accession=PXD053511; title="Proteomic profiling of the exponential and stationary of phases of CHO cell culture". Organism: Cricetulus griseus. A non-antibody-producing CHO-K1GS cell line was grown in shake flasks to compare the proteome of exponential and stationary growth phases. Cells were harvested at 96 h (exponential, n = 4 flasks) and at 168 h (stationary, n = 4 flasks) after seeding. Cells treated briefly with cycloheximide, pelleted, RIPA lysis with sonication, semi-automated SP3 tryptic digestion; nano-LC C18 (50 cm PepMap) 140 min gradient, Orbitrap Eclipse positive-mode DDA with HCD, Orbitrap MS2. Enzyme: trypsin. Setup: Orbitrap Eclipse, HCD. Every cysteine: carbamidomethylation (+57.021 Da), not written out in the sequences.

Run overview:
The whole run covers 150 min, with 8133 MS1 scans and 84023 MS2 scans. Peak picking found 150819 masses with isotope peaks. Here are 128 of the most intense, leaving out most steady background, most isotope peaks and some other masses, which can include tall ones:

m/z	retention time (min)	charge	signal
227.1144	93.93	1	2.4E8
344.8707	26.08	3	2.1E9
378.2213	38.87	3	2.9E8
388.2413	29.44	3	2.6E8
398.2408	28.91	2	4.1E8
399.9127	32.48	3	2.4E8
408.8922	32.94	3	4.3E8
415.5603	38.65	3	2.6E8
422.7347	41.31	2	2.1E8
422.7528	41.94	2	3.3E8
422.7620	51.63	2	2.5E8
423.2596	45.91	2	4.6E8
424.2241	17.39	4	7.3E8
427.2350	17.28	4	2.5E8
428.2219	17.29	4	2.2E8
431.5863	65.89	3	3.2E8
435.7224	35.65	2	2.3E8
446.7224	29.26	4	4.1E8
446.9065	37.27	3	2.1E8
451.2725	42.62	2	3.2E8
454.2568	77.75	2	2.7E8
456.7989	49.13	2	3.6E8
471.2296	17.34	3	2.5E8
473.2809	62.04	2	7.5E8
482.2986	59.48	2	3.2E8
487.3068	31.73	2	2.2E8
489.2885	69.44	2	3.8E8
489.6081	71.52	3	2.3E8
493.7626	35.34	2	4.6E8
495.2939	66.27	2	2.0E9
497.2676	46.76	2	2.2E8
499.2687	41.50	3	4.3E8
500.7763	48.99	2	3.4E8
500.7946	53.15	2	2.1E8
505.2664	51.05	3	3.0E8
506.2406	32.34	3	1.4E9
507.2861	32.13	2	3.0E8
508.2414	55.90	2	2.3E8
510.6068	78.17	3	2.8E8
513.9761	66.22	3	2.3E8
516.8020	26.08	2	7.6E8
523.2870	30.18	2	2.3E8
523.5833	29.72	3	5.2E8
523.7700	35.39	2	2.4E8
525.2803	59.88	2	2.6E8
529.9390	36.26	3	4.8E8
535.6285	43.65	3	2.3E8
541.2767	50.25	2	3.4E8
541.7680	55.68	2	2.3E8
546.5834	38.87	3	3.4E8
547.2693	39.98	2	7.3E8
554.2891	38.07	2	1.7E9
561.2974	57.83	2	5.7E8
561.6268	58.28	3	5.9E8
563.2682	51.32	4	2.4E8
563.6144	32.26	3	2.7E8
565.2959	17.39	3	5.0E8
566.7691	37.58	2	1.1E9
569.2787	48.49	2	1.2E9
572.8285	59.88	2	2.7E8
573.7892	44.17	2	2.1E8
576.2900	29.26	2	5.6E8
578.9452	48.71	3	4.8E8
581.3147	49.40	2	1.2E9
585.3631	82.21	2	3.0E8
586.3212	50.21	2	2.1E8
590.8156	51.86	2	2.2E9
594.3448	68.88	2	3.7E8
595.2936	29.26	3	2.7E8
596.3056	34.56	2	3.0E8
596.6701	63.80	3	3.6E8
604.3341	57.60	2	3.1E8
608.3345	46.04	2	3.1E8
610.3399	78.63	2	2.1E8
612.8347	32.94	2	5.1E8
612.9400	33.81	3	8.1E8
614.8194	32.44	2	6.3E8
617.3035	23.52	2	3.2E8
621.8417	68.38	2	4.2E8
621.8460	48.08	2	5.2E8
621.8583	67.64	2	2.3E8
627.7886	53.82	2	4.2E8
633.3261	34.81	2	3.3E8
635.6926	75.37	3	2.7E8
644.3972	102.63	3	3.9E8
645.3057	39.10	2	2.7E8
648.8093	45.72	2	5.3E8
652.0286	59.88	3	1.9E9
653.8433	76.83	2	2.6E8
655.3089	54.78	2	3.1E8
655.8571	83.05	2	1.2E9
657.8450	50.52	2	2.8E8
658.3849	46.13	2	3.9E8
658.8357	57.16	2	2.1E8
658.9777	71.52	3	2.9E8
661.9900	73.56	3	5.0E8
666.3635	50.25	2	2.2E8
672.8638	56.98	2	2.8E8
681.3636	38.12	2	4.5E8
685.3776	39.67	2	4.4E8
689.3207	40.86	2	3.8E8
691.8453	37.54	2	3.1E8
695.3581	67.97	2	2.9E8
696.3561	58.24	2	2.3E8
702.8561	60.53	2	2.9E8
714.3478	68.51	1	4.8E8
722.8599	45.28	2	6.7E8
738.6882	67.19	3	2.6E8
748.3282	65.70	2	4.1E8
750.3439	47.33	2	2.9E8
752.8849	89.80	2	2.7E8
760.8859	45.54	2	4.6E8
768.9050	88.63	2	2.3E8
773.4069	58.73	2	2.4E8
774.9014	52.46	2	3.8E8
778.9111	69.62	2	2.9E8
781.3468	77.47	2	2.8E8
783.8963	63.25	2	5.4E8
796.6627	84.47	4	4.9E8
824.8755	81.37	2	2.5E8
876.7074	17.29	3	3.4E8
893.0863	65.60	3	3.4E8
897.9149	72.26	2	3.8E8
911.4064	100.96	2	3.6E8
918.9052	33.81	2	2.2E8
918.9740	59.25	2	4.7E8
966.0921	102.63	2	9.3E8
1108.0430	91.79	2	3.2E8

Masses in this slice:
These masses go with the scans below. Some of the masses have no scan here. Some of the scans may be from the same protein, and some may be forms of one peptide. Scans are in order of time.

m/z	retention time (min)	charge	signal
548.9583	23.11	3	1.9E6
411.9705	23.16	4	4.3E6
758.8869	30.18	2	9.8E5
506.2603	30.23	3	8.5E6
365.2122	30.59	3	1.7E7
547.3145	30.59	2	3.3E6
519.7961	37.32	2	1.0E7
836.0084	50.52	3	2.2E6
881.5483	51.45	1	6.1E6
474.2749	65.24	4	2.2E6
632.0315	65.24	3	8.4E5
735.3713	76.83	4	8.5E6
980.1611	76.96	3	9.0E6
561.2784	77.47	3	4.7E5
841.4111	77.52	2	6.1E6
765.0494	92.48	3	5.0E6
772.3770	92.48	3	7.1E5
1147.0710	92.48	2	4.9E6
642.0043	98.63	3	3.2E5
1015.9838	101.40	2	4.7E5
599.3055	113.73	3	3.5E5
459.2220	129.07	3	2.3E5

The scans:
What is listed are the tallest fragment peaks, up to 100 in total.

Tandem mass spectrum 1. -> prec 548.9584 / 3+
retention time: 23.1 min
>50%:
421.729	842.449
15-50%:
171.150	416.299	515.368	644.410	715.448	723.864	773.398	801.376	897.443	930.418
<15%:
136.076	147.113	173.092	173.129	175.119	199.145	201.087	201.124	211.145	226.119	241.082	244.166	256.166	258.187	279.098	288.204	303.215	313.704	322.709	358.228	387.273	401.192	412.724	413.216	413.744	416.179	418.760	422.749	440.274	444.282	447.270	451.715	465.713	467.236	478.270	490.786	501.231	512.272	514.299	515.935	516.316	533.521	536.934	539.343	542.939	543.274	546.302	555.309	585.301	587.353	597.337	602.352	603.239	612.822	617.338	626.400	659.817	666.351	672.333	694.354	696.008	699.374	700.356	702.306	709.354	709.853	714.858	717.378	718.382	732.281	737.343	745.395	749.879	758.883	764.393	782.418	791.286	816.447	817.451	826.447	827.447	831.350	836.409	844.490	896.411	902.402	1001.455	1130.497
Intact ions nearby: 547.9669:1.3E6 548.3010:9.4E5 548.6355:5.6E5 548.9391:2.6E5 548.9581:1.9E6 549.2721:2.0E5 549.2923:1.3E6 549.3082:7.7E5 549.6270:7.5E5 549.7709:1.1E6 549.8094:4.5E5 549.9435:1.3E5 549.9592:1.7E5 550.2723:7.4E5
Proposed sequence: VVDRDSEEAEVIRK (0.99)
Protein: Poly [ADP-ribose] polymerase 1 (PARP1, Q9R152)
Peak labels: 147.113 y(1) | 303.215 y(2) | 416.299 y(3) | 515.368 y(4) | 258.187 y(4) 2+ | 644.410 y(5) | 322.709 y(5) 2+ | 715.448 y(6) | 358.228 y(6) 2+ | 844.490 y(7) | 422.749 y(7) 2+ | 666.351 y(11) 2+ | 723.864 y(12) 2+ | 773.398 y(13) 2+ | 515.935 y(13) 3+ | 199.145 b(2) | 585.301 b(5) | 672.333 b(6) | 801.376 b(7) | 401.192 b(7) 2+ | 930.418 b(8) | 465.713 b(8) 2+ | 1001.455 b(9) | 501.231 b(9) 2+ | 1130.497 b(10) | 749.879 b(13) 2+ | 626.400 y(5)-H2O | 313.704 y(5)-H2O 2+ | 413.744 y(7)-H2O 2+ | 478.270 y(8)-H2O 2+ | 714.858 y(12)-H2O 2+ | 764.393 y(13)-H2O 2+ | 171.150 a(2) | 173.092 internal EA-CO | 201.087 internal EA

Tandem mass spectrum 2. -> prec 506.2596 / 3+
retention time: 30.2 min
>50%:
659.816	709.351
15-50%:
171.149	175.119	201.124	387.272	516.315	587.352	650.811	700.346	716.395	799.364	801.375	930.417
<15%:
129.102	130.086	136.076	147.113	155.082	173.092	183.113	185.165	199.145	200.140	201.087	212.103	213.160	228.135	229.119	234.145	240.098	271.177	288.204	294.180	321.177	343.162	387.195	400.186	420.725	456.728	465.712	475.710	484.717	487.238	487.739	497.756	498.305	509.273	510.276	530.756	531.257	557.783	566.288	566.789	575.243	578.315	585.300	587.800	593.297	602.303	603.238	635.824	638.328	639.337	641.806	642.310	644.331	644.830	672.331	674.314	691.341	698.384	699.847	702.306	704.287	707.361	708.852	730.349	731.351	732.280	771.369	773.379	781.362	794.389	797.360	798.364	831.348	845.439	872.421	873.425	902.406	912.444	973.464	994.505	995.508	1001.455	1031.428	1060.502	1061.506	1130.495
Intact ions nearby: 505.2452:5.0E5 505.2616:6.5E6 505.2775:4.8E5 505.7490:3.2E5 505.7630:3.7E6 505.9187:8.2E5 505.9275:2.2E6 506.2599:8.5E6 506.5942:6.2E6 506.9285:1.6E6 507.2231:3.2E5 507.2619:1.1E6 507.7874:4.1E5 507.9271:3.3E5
Relative to scan 1, the neutral mass is about 128.10 Da lighter. Shared peaks include that scan's b(2), b(5), b(6), b(7), b(8), b(8) 2+, b(9) and b(10). Moved by the same mass: that scan's y(2) to 175.119 (y(1) here), y(3) to 288.204 (y(2) here), y(4) to 387.272 (y(3) here), y(5) to 516.315 (y(4) here), y(6) to 587.352 (y(5) here).
Proposed sequence: VVDRDSEEAEVIR (0.99)
Protein: Poly [ADP-ribose] polymerase 1 (PARP1, Q9R152)
Peak labels: 175.119 y(1) | 288.204 y(2) | 387.272 y(3) | 516.315 y(4) | 587.352 y(5) | 294.180 y(5) 2+ | 716.395 y(6) | 845.439 y(7) | 602.303 y(10) 2+ | 659.816 y(11) 2+ | 709.351 y(12) 2+ | 199.145 b(2) | 585.300 b(5) | 672.331 b(6) | 801.375 b(7) | 930.417 b(8) | 465.712 b(8) 2+ | 1001.455 b(9) | 1130.495 b(10) | 271.177 y(2)-NH3 | 498.305 y(4)-H2O | 698.384 y(6)-H2O | 593.297 y(10)-H2O 2+ | 650.811 y(11)-H2O 2+ | 700.346 y(12)-H2O 2+ | 171.149 a(2) | 773.379 a(7) | 973.464 a(9) | 173.092 internal EA-CO | 185.165 internal VI-CO | 201.087 internal EA | 201.124 internal EV-CO | 213.160 internal VI | 229.119 internal EV

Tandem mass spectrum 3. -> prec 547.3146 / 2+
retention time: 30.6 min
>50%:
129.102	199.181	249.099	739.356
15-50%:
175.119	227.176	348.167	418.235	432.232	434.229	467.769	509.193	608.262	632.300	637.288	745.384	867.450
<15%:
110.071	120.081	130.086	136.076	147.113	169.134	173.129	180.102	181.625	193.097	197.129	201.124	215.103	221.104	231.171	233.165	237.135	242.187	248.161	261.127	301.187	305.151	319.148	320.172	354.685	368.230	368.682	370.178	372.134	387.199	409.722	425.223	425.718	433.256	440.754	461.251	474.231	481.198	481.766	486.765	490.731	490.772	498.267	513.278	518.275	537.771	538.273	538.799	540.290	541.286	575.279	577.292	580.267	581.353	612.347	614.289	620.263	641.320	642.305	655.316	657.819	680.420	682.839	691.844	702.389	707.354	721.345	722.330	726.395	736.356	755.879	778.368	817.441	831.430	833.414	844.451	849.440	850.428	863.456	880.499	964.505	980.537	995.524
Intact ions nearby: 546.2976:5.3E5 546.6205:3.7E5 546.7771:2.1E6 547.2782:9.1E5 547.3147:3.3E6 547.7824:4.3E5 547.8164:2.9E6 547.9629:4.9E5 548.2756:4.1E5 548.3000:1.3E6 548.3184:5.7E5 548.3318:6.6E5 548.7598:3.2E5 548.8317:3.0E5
Proposed sequence: IIKPCNHVL (0.99)
Protein: Glutamate dehydrogenase 1, mitochondrial (Glud1, A0A8C2MML4)
Peak labels: 231.171 y(2) | 368.230 y(3) | 642.305 y(5) | 739.356 y(6) | 370.178 y(6) 2+ | 867.450 y(7) | 434.229 y(7) 2+ | 980.537 y(8) | 490.772 y(8) 2+ | 227.176 b(2) | 726.395 b(6) | 863.456 b(7) | 432.232 b(7) 2+ | 481.766 b(8) 2+ | 722.330 y(6)-NH3 | 850.428 y(7)-NH3 | 425.718 y(7)-NH3 2+ | 199.181 a(2) | 538.799 p-NH3 2+ | 372.134 internal PCN | 509.193 internal PCNH | 608.262 internal PCNHV | 110.071 Imm-H

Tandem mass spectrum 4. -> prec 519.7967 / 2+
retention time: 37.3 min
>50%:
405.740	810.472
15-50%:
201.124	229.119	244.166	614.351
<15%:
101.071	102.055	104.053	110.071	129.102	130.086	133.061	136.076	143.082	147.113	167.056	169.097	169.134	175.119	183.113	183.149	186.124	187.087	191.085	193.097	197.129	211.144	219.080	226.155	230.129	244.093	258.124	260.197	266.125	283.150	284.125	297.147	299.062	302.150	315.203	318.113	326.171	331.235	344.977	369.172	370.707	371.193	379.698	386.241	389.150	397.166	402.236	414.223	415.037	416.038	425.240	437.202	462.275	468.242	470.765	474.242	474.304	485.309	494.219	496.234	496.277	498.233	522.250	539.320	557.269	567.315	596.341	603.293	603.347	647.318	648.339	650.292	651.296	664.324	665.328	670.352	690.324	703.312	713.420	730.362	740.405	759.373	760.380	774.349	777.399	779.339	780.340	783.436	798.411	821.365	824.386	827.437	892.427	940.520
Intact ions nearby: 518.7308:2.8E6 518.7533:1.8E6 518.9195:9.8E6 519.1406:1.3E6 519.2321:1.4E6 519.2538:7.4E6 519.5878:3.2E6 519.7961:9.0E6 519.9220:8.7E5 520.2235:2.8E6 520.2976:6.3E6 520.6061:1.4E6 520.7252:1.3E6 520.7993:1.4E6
Proposed sequence: VEPVEVAAPK (0.99)
Protein: Poly [ADP-ribose] polymerase 1 (PARP1, Q9R152)
Peak labels: 147.113 y(1) | 244.166 y(2) | 315.203 y(3) | 386.241 y(4) | 485.309 y(5) | 614.351 y(6) | 713.420 y(7) | 810.472 y(8) | 405.740 y(8) 2+ | 229.119 b(2) | 326.171 b(3) | 425.240 b(4) | 129.102 y(1)-H2O | 130.086 y(1)-NH3 | 226.155 y(2)-H2O | 596.341 y(6)-H2O | 201.124 a(2) | 143.082 internal AA | 169.097 internal AP | 169.134 internal PV-CO | 197.129 internal PV | 371.193 internal EVAA | 496.277 internal PVEVA | 567.315 internal PVEVAA | 102.055 Imm-E
Probable co-eluting peptide: AGHMVPADQGEMALK/3 at m/z 518.92, with 260.197 y(2) | 266.125 b(3) | 331.235 y(3) | 397.166 b(4) | 462.275 y(4) | 496.234 b(5) | 648.339 y(6) | 664.324 b(7)

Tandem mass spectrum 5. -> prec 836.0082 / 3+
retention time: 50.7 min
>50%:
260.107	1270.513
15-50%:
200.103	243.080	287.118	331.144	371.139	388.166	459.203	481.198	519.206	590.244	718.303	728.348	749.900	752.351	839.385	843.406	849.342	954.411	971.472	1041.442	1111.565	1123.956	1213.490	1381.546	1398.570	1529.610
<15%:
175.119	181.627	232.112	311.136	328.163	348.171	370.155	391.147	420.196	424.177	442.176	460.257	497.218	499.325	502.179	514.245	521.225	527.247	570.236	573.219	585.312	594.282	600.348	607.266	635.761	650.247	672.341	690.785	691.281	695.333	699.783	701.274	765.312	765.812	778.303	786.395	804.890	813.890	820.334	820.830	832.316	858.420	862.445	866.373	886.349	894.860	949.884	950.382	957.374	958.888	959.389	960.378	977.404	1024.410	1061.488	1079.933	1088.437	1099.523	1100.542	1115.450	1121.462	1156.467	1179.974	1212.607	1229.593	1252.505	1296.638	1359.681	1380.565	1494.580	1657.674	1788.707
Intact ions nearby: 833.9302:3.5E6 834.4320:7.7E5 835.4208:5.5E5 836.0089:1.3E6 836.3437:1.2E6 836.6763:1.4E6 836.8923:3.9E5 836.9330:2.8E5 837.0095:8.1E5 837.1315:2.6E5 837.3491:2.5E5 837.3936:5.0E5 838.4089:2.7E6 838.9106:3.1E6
Proposed sequence: MQAQMQMQMQGGDSDSGTLGHHM (0.99)
Protein: Septin (Septin2, A0A8C2LWT2)
Peak labels: 287.118 y(2) | 424.177 y(3) | 481.198 y(4) | 594.282 y(5) | 695.333 y(6) | 348.171 y(6) 2+ | 752.351 y(7) | 839.385 y(8) | 420.196 y(8) 2+ | 954.411 y(9) | 1041.442 y(10) | 521.225 y(10) 2+ | 1156.467 y(11) | 1213.490 y(12) | 1270.513 y(13) | 635.761 y(13) 2+ | 1398.570 y(14) | 699.783 y(14) 2+ | 1529.610 y(15) | 765.312 y(15) 2+ | 1657.674 y(16) | 1788.707 y(17) | 894.860 y(17) 2+ | 958.888 y(18) 2+ | 1024.410 y(19) 2+ | 1088.437 y(20) 2+ | 1123.956 y(21) 2+ | 260.107 b(2) | 331.144 b(3) | 459.203 b(4) | 590.244 b(5) | 718.303 b(6) | 849.342 b(7) | 977.404 b(8) | 1252.505 y(13)-H2O | 1380.565 y(14)-H2O | 1381.546 y(14)-NH3 | 690.785 y(14)-H2O 2+ | 691.281 y(14)-NH3 2+ | 820.334 y(16)-H2O 2+ | 820.830 y(16)-NH3 2+ | 886.349 y(17)-NH3 2+ | 949.884 y(18)-H2O 2+ | 950.382 y(18)-NH3 2+ | 1079.933 y(20)-NH3 2+ | 1115.450 y(21)-NH3 2+ | 243.080 b(2)-NH3 | 442.176 b(4)-NH3 | 573.219 b(5)-NH3 | 701.274 b(6)-NH3 | 832.316 b(7)-NH3 | 959.389 b(8)-H2O | 960.378 b(8)-NH3 | 232.112 a(2) | 200.103 internal QA | 328.163 internal QAQ | 388.166 internal QMQ | 391.147 internal MQM | 519.206 internal QMQM | 765.812 y(15) 2+ iso1

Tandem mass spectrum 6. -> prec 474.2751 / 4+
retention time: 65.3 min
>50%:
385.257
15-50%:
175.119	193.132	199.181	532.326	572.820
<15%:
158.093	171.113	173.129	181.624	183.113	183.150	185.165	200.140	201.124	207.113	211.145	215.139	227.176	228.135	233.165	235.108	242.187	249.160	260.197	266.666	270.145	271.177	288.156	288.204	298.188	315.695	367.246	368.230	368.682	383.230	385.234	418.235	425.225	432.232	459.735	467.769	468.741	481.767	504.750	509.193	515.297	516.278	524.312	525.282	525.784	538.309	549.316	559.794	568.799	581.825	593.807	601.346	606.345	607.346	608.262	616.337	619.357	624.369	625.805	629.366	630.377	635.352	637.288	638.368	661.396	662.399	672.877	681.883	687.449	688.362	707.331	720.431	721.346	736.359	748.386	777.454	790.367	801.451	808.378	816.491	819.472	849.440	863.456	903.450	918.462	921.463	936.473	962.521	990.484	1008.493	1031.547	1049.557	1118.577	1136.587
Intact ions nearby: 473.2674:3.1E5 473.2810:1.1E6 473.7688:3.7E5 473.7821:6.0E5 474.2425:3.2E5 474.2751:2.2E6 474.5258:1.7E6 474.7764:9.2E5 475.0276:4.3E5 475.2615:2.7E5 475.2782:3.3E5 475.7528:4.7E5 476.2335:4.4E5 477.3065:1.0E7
Against scan 3, the neutral mass is about 800.46 Da heavier. Recurring here: that scan's b(2), b(7), b(7) 2+ and b(8) 2+.
Proposed sequence: IIKPCNHVLSLSFPIR (0.99)
Protein: Glutamate dehydrogenase 1, mitochondrial (Glud1, A0A8C2MML4)
Peak labels: 175.119 y(1) | 288.204 y(2) | 385.257 y(3) | 193.132 y(3) 2+ | 532.326 y(4) | 266.666 y(4) 2+ | 619.357 y(5) | 819.472 y(7) | 227.176 b(2) | 863.456 b(7) | 432.232 b(7) 2+ | 962.521 b(8) | 481.767 b(8) 2+ | 538.309 b(9) 2+ | 581.825 b(10) 2+ | 638.368 b(11) 2+ | 681.883 b(12) 2+ | 158.093 y(1)-NH3 | 271.177 y(2)-NH3 | 367.246 y(3)-H2O | 368.230 y(3)-NH3 | 515.297 y(4)-NH3 | 601.346 y(5)-H2O | 572.820 b(10)-H2O 2+ | 629.366 b(11)-H2O 2+ | 672.877 b(12)-H2O 2+ | 199.181 a(2) | 173.129 internal LS-CO | 183.113 internal LS-H2O | 183.150 internal PI-CO | 201.124 internal LS | 207.113 internal SF-CO | 211.145 internal PI | 235.108 internal SF | 242.187 internal IK | 270.145 internal SLS-H2O | 288.156 internal SLS | 509.193 internal PCNH | 608.262 internal PCNHV | 721.346 internal PCNHVL

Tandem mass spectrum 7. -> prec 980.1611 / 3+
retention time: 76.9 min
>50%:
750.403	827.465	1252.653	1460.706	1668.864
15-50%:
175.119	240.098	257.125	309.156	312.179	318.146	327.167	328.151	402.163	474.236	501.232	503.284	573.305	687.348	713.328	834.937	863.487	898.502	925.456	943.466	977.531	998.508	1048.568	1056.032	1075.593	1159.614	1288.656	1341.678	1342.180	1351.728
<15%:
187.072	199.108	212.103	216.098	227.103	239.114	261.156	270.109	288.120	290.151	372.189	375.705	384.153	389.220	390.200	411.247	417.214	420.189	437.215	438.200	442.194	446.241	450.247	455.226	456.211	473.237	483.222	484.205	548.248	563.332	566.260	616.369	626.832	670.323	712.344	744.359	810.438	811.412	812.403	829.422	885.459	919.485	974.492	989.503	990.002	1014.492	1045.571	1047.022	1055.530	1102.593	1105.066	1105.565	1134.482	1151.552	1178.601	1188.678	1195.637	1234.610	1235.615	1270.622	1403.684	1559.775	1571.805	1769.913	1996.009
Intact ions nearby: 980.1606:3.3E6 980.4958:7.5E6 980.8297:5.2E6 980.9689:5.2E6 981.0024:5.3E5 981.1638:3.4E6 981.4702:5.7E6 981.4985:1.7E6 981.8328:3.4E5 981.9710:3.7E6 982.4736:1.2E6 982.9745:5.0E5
Proposed sequence: QQPTQFVNPETPGYVGFANLPNQVHR (0.99)
Protein: Septin (Septin2, A0A8C2LWT2)
Peak labels: 175.119 y(1) | 312.179 y(2) | 411.247 y(3) | 750.403 y(6) | 375.705 y(6) 2+ | 863.487 y(7) | 977.531 y(8) | 1048.568 y(9) | 1195.637 y(10) | 1252.653 y(11) | 626.832 y(11) 2+ | 1351.728 y(12) | 1571.805 y(14) | 1668.864 y(15) | 834.937 y(15) 2+ | 1769.913 y(16) | 885.459 y(16) 2+ | 1996.009 y(18) | 998.508 y(18) 2+ | 1055.530 y(19) 2+ | 1105.066 y(20) 2+ | 1178.601 y(21) 2+ | 1341.678 y(24) 2+ | 257.125 b(2) | 455.226 b(4) | 829.422 b(7) | 943.466 b(8) | 989.503 y(18)-H2O 2+ | 990.002 y(18)-NH3 2+ | 1047.022 y(19)-NH3 2+ | 239.114 b(2)-H2O | 240.098 b(2)-NH3 | 437.215 b(4)-H2O | 438.200 b(4)-NH3 | 566.260 b(5)-NH3 | 712.344 b(6)-H2O | 713.328 b(6)-NH3 | 811.412 b(7)-H2O | 812.403 b(7)-NH3 | 925.456 b(8)-H2O | 1151.552 b(10)-H2O | 974.492 p-NH3 3+ | 199.108 internal PT | 212.103 internal NP | 227.103 internal PE | 309.156 internal QPT-H2O | 318.146 internal PGY | 327.167 internal QPT | 328.151 internal PET | 417.214 internal PGYV | 442.194 internal NPET | 446.241 internal FANL | 474.236 internal PTQF | 573.305 internal PTQFV | 687.348 internal PTQFVN | 1056.032 y(19) 2+ iso1 | 1105.565 y(20) 2+ iso1 | 1342.180 y(24) 2+ iso1
Probable co-eluting peptide: DATNVGDEGGFAPNILENK/2 at m/z 980.97, with 187.072 b(2) | 261.156 y(2) | 288.120 b(3) | 390.200 y(3) | 402.163 b(4) | 501.232 b(5) | 503.284 y(4) | 616.369 y(5) | 827.465 y(7) | 898.502 y(8) | 1045.571 y(9) | 1102.593 y(10) | 1159.614 y(11) | 1288.656 y(12) | 1403.684 y(13) | 1460.706 y(14) | 1559.775 y(15)

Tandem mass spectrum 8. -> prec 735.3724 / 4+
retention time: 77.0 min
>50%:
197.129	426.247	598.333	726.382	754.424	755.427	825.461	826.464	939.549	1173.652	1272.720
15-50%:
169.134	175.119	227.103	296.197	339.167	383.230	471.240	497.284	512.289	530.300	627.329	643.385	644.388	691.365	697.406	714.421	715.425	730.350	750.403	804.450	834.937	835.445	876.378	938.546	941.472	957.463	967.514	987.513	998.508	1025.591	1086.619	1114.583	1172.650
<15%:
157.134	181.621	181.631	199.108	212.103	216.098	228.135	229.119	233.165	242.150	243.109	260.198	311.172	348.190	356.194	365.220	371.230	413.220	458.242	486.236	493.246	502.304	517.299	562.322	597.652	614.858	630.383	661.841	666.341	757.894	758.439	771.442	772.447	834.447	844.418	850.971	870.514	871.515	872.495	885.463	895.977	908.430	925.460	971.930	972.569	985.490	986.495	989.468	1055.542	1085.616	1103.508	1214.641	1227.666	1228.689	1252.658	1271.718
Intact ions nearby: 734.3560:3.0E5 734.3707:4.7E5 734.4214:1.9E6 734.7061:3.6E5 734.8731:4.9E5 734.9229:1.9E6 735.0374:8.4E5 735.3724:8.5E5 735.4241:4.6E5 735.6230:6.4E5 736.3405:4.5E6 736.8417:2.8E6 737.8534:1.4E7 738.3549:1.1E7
The same neutral mass as scan 7, at another charge and at about the same time. Shared peaks include that scan's y(1), y(6), y(11), y(15) 2+, y(16) 2+, y(18) 2+ and y(19) 2+.
Proposed sequence: QQPTQFVNPETPGYVGFANLPNQVHR (0.90)
Protein: Septin (Septin2, A0A8C2LWT2)
Peak labels: 175.119 y(1) | 750.403 y(6) | 1252.658 y(11) | 757.894 y(13) 2+ | 834.937 y(15) 2+ | 885.463 y(16) 2+ | 998.508 y(18) 2+ | 1055.542 y(19) 2+ | 730.350 b(6) | 941.472 y(17)-NH3 2+ | 925.460 b(8)-H2O | 835.445 y(15) 2+ iso1
Probable co-eluting peptide: APQETYADIGGLDNQIQEIK/3 at m/z 735.04, with 260.198 y(2) | 517.299 y(4) | 630.383 y(5) | 758.439 y(6) | 876.378 b(8) | 987.513 y(8) | 1103.508 b(11) | 1214.641 y(11)

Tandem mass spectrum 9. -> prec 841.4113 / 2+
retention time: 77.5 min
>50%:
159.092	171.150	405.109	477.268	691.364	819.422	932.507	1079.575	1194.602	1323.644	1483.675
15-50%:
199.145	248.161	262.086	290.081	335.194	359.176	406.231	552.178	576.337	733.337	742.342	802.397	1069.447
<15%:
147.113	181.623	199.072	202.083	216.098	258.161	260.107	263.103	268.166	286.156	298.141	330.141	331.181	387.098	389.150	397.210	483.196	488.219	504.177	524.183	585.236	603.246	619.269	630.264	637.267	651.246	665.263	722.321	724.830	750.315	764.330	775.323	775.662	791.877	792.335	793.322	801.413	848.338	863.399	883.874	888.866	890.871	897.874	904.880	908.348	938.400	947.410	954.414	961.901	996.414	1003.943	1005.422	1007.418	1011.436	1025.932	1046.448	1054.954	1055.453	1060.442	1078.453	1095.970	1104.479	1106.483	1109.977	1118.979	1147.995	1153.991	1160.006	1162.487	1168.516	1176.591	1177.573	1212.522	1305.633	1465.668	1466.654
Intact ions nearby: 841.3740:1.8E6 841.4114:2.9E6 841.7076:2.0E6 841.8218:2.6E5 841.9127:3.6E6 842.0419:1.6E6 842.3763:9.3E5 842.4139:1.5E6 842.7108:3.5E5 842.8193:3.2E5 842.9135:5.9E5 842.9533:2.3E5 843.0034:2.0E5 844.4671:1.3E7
Proposed sequence: VVCEDFLQDVAASTK (0.99)
Protein: Poly [ADP-ribose] polymerase 1 (PARP1, Q9R152)
Peak labels: 147.113 y(1) | 248.161 y(2) | 335.194 y(3) | 406.231 y(4) | 477.268 y(5) | 576.337 y(6) | 691.364 y(7) | 819.422 y(8) | 932.507 y(9) | 1079.575 y(10) | 1194.602 y(11) | 1323.644 y(12) | 1483.675 y(13) | 742.342 y(13) 2+ | 791.877 y(14) 2+ | 199.145 b(2) | 359.176 b(3) | 488.219 b(4) | 603.246 b(5) | 750.315 b(6) | 863.399 b(7) | 1106.483 b(9) | 801.413 y(8)-H2O | 802.397 y(8)-NH3 | 1176.591 y(11)-H2O | 1177.573 y(11)-NH3 | 1305.633 y(12)-H2O | 1465.668 y(13)-H2O | 1466.654 y(13)-NH3 | 733.337 y(13)-H2O 2+ | 585.236 b(5)-H2O | 171.150 a(2) | 331.181 a(3) | 722.321 a(6) | 260.107 internal VC | 262.086 internal CE-CO | 263.103 internal DF | 290.081 internal CE | 387.098 internal CED-H2O | 389.150 internal VCE | 405.109 internal CED | 504.177 internal VCED | 552.178 internal CEDF

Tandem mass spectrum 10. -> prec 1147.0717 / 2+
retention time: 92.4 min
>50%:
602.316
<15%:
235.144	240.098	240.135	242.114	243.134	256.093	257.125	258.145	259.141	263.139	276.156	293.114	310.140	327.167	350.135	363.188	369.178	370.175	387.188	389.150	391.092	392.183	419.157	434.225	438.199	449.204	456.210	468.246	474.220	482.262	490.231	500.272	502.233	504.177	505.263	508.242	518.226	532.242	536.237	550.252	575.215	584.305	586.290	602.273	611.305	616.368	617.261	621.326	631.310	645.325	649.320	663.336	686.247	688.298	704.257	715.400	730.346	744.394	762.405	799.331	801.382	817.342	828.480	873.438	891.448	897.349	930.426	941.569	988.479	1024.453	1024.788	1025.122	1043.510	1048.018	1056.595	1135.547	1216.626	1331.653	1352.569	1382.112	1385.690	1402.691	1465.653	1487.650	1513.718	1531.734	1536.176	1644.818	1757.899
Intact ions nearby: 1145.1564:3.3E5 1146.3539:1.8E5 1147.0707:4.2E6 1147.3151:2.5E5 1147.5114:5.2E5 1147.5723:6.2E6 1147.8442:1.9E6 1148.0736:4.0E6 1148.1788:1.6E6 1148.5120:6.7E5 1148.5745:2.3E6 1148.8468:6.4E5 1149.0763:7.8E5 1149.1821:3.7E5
Proposed sequence: VYEGSILEADCDILIPAASEK (0.99)
Protein: Glutamate dehydrogenase 1, mitochondrial (Glud1, A0A8C2MML4)
Peak labels: 276.156 y(2) | 363.188 y(3) | 434.225 y(4) | 505.263 y(5) | 602.316 y(6) | 715.400 y(7) | 828.480 y(8) | 941.569 y(9) | 1056.595 y(10) | 1216.626 y(11) | 1331.653 y(12) | 1402.691 y(13) | 1531.734 y(14) | 1644.818 y(15) | 1757.899 y(16) | 263.139 b(2) | 392.183 b(3) | 449.204 b(4) | 536.237 b(5) | 649.320 b(6) | 762.405 b(7) | 891.448 b(8) | 1352.569 b(12) | 1465.653 b(13) | 258.145 y(2)-H2O | 584.305 y(6)-H2O | 1513.718 y(14)-H2O | 518.226 b(5)-H2O | 631.310 b(6)-H2O | 744.394 b(7)-H2O | 873.438 b(8)-H2O | 235.144 a(2) | 508.242 a(5) | 621.326 a(6) | 240.135 internal PAA | 243.134 internal LE | 293.114 internal YE | 327.167 internal PAAS | 350.135 internal YEG | 387.188 internal EGSI | 389.150 internal CDI | 391.092 internal DCD | 456.210 internal PAASE | 502.233 internal CDIL | 504.177 internal DCDI

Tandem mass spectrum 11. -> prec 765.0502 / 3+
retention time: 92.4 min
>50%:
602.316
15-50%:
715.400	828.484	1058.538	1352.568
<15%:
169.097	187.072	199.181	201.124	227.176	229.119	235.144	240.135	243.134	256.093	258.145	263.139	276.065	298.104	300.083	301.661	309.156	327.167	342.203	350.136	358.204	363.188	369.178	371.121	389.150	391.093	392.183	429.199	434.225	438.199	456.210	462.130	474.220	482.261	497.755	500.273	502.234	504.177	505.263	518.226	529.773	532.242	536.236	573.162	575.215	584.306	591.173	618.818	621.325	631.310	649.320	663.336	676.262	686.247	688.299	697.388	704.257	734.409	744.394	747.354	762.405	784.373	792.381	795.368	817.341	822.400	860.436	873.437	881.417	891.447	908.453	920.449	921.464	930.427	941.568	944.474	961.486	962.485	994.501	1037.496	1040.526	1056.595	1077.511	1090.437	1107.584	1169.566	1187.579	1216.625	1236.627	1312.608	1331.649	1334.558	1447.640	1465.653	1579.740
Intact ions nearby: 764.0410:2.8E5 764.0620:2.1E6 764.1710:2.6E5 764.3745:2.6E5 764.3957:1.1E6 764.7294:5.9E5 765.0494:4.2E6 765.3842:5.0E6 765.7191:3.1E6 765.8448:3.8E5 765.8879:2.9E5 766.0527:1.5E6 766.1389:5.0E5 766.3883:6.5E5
Same neutral mass as scan 10, at another charge and at about the same time. The peaks in common include scan 10's y(5), y(6), y(7), y(8), y(9), y(10), y(11) and y(12).
Proposed sequence: VYEGSILEADCDILIPAASEK (0.99)
Protein: Glutamate dehydrogenase 1, mitochondrial (Glud1, A0A8C2MML4)
Peak labels: 363.188 y(3) | 434.225 y(4) | 505.263 y(5) | 602.316 y(6) | 301.661 y(6) 2+ | 715.400 y(7) | 358.204 y(7) 2+ | 828.484 y(8) | 941.568 y(9) | 1056.595 y(10) | 1216.625 y(11) | 1331.649 y(12) | 263.139 b(2) | 392.183 b(3) | 536.236 b(5) | 649.320 b(6) | 762.405 b(7) | 891.447 b(8) | 962.485 b(9) | 1077.511 b(10) | 1352.568 b(12) | 1465.653 b(13) | 258.145 y(2)-H2O | 584.306 y(6)-H2O | 697.388 y(7)-H2O | 518.226 b(5)-H2O | 631.310 b(6)-H2O | 744.394 b(7)-H2O | 873.437 b(8)-H2O | 944.474 b(9)-H2O | 1334.558 b(12)-H2O | 1447.640 b(13)-H2O | 235.144 a(2) | 621.325 a(6) | 734.409 a(7) | 169.097 internal PA | 187.072 internal EG | 199.181 internal IL-CO | 201.124 internal SI | 227.176 internal IL | 229.119 internal DI | 240.135 internal PAA | 243.134 internal LE | 276.065 internal DC | 327.167 internal PAAS | 342.203 internal DIL | 350.136 internal YEG | 389.150 internal CDI | 391.093 internal DCD | 429.199 internal LEAD | 456.210 internal PAASE | 462.130 internal ADCD | 502.234 internal CDIL | 504.177 internal DCDI

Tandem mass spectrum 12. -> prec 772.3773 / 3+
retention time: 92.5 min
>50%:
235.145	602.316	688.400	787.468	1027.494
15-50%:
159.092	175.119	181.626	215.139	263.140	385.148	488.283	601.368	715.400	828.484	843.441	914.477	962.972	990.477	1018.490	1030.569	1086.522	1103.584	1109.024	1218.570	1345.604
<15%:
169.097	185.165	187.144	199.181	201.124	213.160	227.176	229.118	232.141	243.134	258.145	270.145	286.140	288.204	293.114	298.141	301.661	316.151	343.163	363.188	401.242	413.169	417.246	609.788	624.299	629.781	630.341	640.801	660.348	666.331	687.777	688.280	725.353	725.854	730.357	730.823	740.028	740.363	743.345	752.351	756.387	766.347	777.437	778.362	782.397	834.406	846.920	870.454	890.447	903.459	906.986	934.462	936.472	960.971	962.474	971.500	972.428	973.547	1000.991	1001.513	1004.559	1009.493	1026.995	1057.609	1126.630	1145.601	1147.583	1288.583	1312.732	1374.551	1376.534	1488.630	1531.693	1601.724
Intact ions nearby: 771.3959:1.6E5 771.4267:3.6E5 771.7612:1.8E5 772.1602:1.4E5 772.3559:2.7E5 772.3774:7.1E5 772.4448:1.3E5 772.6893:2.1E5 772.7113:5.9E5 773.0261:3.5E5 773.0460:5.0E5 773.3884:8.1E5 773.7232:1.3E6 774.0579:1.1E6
Proposed sequence: VYEGSILEADCDILIPAASEK plus a sodium ion in place of a proton (+21.982 Da), site not determined (0.40)
Protein: Glutamate dehydrogenase 1, mitochondrial (Glud1, A0A8C2MML4), if the peptide is right
Peak labels: 363.188 y(3) | 602.316 y(6) | 301.661 y(6) 2+ | 715.400 y(7) | 828.484 y(8) | 666.331 y(12) 2+ | 890.447 y(16) 2+ | 962.474 y(18) 2+ | 1026.995 y(19) 2+ | 263.140 b(2) | 1374.551 b(12) | 258.145 y(2)-H2O | 1018.490 y(19)-NH3 2+ | 235.145 a(2)

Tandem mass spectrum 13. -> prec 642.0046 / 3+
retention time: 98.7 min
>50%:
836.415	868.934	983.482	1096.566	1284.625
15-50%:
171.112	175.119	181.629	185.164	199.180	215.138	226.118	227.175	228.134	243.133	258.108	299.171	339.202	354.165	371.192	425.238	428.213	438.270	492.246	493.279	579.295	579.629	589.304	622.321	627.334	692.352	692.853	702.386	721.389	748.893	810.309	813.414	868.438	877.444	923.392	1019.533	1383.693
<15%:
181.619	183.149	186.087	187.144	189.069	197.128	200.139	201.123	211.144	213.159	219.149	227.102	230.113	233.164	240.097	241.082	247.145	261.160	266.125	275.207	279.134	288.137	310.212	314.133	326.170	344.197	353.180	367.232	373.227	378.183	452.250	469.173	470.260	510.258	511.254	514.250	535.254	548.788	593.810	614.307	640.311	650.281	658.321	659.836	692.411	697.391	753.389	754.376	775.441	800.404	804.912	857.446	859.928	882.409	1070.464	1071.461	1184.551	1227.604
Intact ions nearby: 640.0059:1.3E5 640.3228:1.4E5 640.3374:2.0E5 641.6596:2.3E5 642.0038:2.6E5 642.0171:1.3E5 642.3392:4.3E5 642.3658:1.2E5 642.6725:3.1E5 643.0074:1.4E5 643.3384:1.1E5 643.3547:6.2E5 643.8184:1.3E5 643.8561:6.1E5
Proposed sequence: AVQELVGMIFDVESMKK (0.99)
Protein: Poly [ADP-ribose] polymerase 1 (PARP1, Q9R152)
Peak labels: 275.207 y(2) | 493.279 y(4) | 247.145 y(4) 2+ | 622.321 y(5) | 721.389 y(6) | 836.415 y(7) | 983.482 y(8) | 492.246 y(8) 2+ | 1096.566 y(9) | 548.788 y(9) 2+ | 1227.604 y(10) | 614.307 y(10) 2+ | 1284.625 y(11) | 1383.693 y(12) | 692.352 y(12) 2+ | 748.893 y(13) 2+ | 813.414 y(14) 2+ | 877.444 y(15) 2+ | 171.112 b(2) | 299.171 b(3) | 428.213 b(4) | 697.391 b(7) | 868.438 y(15)-H2O 2+ | 868.934 y(15)-NH3 2+ | 185.164 internal LV-CO | 189.069 internal GM | 200.139 internal VQ-CO | 213.159 internal LV | 215.138 internal EL-CO | 228.134 internal VQ | 230.113 internal QE-CO | 233.164 internal IF-CO | 240.097 internal QE-H2O | 243.133 internal EL | 258.108 internal QE | 261.160 internal IF | 288.137 internal VGM | 353.180 internal QEL-H2O | 371.192 internal QEL | 470.260 internal VQEL | 692.853 y(12) 2+ iso1

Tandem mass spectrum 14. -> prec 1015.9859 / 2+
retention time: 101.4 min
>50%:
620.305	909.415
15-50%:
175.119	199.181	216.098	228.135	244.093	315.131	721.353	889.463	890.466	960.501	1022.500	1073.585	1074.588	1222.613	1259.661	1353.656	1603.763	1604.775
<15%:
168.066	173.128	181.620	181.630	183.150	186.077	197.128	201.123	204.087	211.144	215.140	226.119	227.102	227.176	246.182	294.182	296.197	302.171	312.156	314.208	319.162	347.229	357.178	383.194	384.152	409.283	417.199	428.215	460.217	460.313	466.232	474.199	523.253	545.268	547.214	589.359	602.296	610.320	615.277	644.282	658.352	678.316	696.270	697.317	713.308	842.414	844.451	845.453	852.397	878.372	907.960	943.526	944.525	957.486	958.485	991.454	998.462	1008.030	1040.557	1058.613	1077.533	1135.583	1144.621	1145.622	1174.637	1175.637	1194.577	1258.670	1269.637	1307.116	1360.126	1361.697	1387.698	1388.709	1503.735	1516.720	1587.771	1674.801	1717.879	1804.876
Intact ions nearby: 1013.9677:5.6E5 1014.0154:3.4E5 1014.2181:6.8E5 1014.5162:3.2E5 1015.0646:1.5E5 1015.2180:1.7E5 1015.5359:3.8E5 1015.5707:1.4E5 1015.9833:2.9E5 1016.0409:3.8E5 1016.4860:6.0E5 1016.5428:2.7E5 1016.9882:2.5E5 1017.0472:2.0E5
Proposed sequence: INEASYMSILGMTPGFGDK (0.99)
Protein: Glutamate dehydrogenase 1, mitochondrial (Glud1, A0A8C2MML4)
Peak labels: 319.162 y(3) | 466.232 y(4) | 523.253 y(5) | 620.305 y(6) | 721.353 y(7) | 852.397 y(8) | 909.415 y(9) | 1022.500 y(10) | 1135.583 y(11) | 1222.613 y(12) | 1353.656 y(13) | 1516.720 y(14) | 1603.763 y(15) | 1674.801 y(16) | 228.135 b(2) | 357.178 b(3) | 428.215 b(4) | 678.316 b(6) | 602.296 y(6)-H2O | 878.372 b(8)-H2O | 991.454 b(9)-H2O | 296.197 internal SIL-H2O | 314.208 internal SIL | 315.131 internal NEA | 474.199 internal PGFGD

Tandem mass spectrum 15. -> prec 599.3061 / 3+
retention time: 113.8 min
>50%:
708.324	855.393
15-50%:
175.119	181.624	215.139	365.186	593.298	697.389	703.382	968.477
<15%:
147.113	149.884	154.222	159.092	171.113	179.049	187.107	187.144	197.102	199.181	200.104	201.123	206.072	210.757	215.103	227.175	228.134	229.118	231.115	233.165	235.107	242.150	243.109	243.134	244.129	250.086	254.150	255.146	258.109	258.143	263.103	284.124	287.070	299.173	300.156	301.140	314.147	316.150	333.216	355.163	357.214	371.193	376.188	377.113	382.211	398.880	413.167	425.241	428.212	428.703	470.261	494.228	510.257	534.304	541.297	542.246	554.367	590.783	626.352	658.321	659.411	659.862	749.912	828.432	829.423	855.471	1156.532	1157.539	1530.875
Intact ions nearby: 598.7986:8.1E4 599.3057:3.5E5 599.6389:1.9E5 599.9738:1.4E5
Relative to scan 13, the neutral mass is about 128.10 Da lighter. Recurring here: that scan's b(2), b(3), b(4) and b(7). Shifted by that mass: that scan's y(2) to 147.113 (y(1) here), y(4) to 365.186 (y(3) here), y(5) to 494.228 (y(4) here), y(6) to 593.298 (y(5) here), y(7) to 708.324 (y(6) here).
Proposed sequence: AVQELVGMIFDVESMK (0.99)
Protein: Poly [ADP-ribose] polymerase 1 (PARP1, Q9R152)
Peak labels: 147.113 y(1) | 365.186 y(3) | 494.228 y(4) | 593.298 y(5) | 708.324 y(6) | 855.393 y(7) | 968.477 y(8) | 1156.532 y(10) | 171.113 b(2) | 299.173 b(3) | 428.212 b(4) | 541.297 b(5) | 697.389 b(7) | 828.432 b(8) | 187.107 internal DV-CO | 201.123 internal VE-CO | 215.103 internal DV | 215.139 internal EL-CO | 228.134 internal VQ | 229.118 internal VE | 235.107 internal FD-CO | 243.134 internal EL | 258.109 internal QE | 263.103 internal FD | 316.150 internal VES | 371.193 internal QEL | 376.188 internal IFD | 470.261 internal VQEL | 1157.539 y(10) iso1

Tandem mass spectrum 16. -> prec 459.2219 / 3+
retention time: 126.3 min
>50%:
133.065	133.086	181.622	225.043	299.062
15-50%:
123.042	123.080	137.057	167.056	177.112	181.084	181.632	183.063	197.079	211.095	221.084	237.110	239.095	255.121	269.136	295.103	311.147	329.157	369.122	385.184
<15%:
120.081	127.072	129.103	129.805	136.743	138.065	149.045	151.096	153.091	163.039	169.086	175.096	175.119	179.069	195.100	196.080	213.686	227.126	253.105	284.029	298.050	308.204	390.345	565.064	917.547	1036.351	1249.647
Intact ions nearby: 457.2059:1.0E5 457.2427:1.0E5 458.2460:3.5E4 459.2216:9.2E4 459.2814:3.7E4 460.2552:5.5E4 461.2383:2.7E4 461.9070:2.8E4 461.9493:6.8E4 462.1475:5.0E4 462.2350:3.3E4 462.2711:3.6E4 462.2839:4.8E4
Proposed sequence: unknown

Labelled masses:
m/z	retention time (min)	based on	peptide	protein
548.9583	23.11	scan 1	VVDRDSEEAEVIRK	PARP1
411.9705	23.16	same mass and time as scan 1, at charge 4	VVDRDSEEAEVIRK	PARP1
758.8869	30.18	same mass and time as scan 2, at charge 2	VVDRDSEEAEVIR	PARP1
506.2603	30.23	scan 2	VVDRDSEEAEVIR	PARP1
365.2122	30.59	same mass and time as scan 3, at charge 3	IIKPCNHVL	Glud1
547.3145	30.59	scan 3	IIKPCNHVL	Glud1
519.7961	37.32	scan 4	VEPVEVAAPK	PARP1
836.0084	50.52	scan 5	MQAQMQMQMQGGDSDSGTLGHHM	Septin2
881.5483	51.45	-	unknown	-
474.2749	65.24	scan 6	IIKPCNHVLSLSFPIR	Glud1
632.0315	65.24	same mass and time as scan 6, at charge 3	IIKPCNHVLSLSFPIR	Glud1
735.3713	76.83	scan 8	QQPTQFVNPETPGYVGFANLPNQVHR	Septin2
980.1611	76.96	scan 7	QQPTQFVNPETPGYVGFANLPNQVHR	Septin2
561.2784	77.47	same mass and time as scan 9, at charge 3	VVCEDFLQDVAASTK	PARP1
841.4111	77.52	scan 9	VVCEDFLQDVAASTK	PARP1
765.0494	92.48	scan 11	VYEGSILEADCDILIPAASEK	Glud1
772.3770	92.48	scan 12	VYEGSILEADCDILIPAASEK with a sodium ion in place of a proton (+21.982 Da) (unlocalised) (only a guess)	Glud1, if the peptide is right
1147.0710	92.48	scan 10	VYEGSILEADCDILIPAASEK	Glud1
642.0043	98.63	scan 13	AVQELVGMIFDVESMKK	PARP1
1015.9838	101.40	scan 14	INEASYMSILGMTPGFGDK	Glud1
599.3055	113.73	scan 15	AVQELVGMIFDVESMK	PARP1
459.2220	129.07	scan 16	unknown	-

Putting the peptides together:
- Scans 1, 2, 4, 9, 13 and 15: 6 peptides of Poly [ADP-ribose] polymerase 1 (PARP1, Q9R152). These scans cover residues 453-467, 487-496, 667-683 and 802-815 of its 1013 residues.
- Scans 3, 6, 10, 11 and 14: 4 peptides of Glutamate dehydrogenase 1, mitochondrial (Glud1, A0A8C2MML4). These scans cover residues 108-123, 284-302 and 366-386 of its 558 residues. Scan 12 may belong here too.
- Scans 5, 7 and 8: 2 peptides of Septin (Septin2, A0A8C2LWT2). These scans cover residues 4-29 and 339-361 of its 361 residues.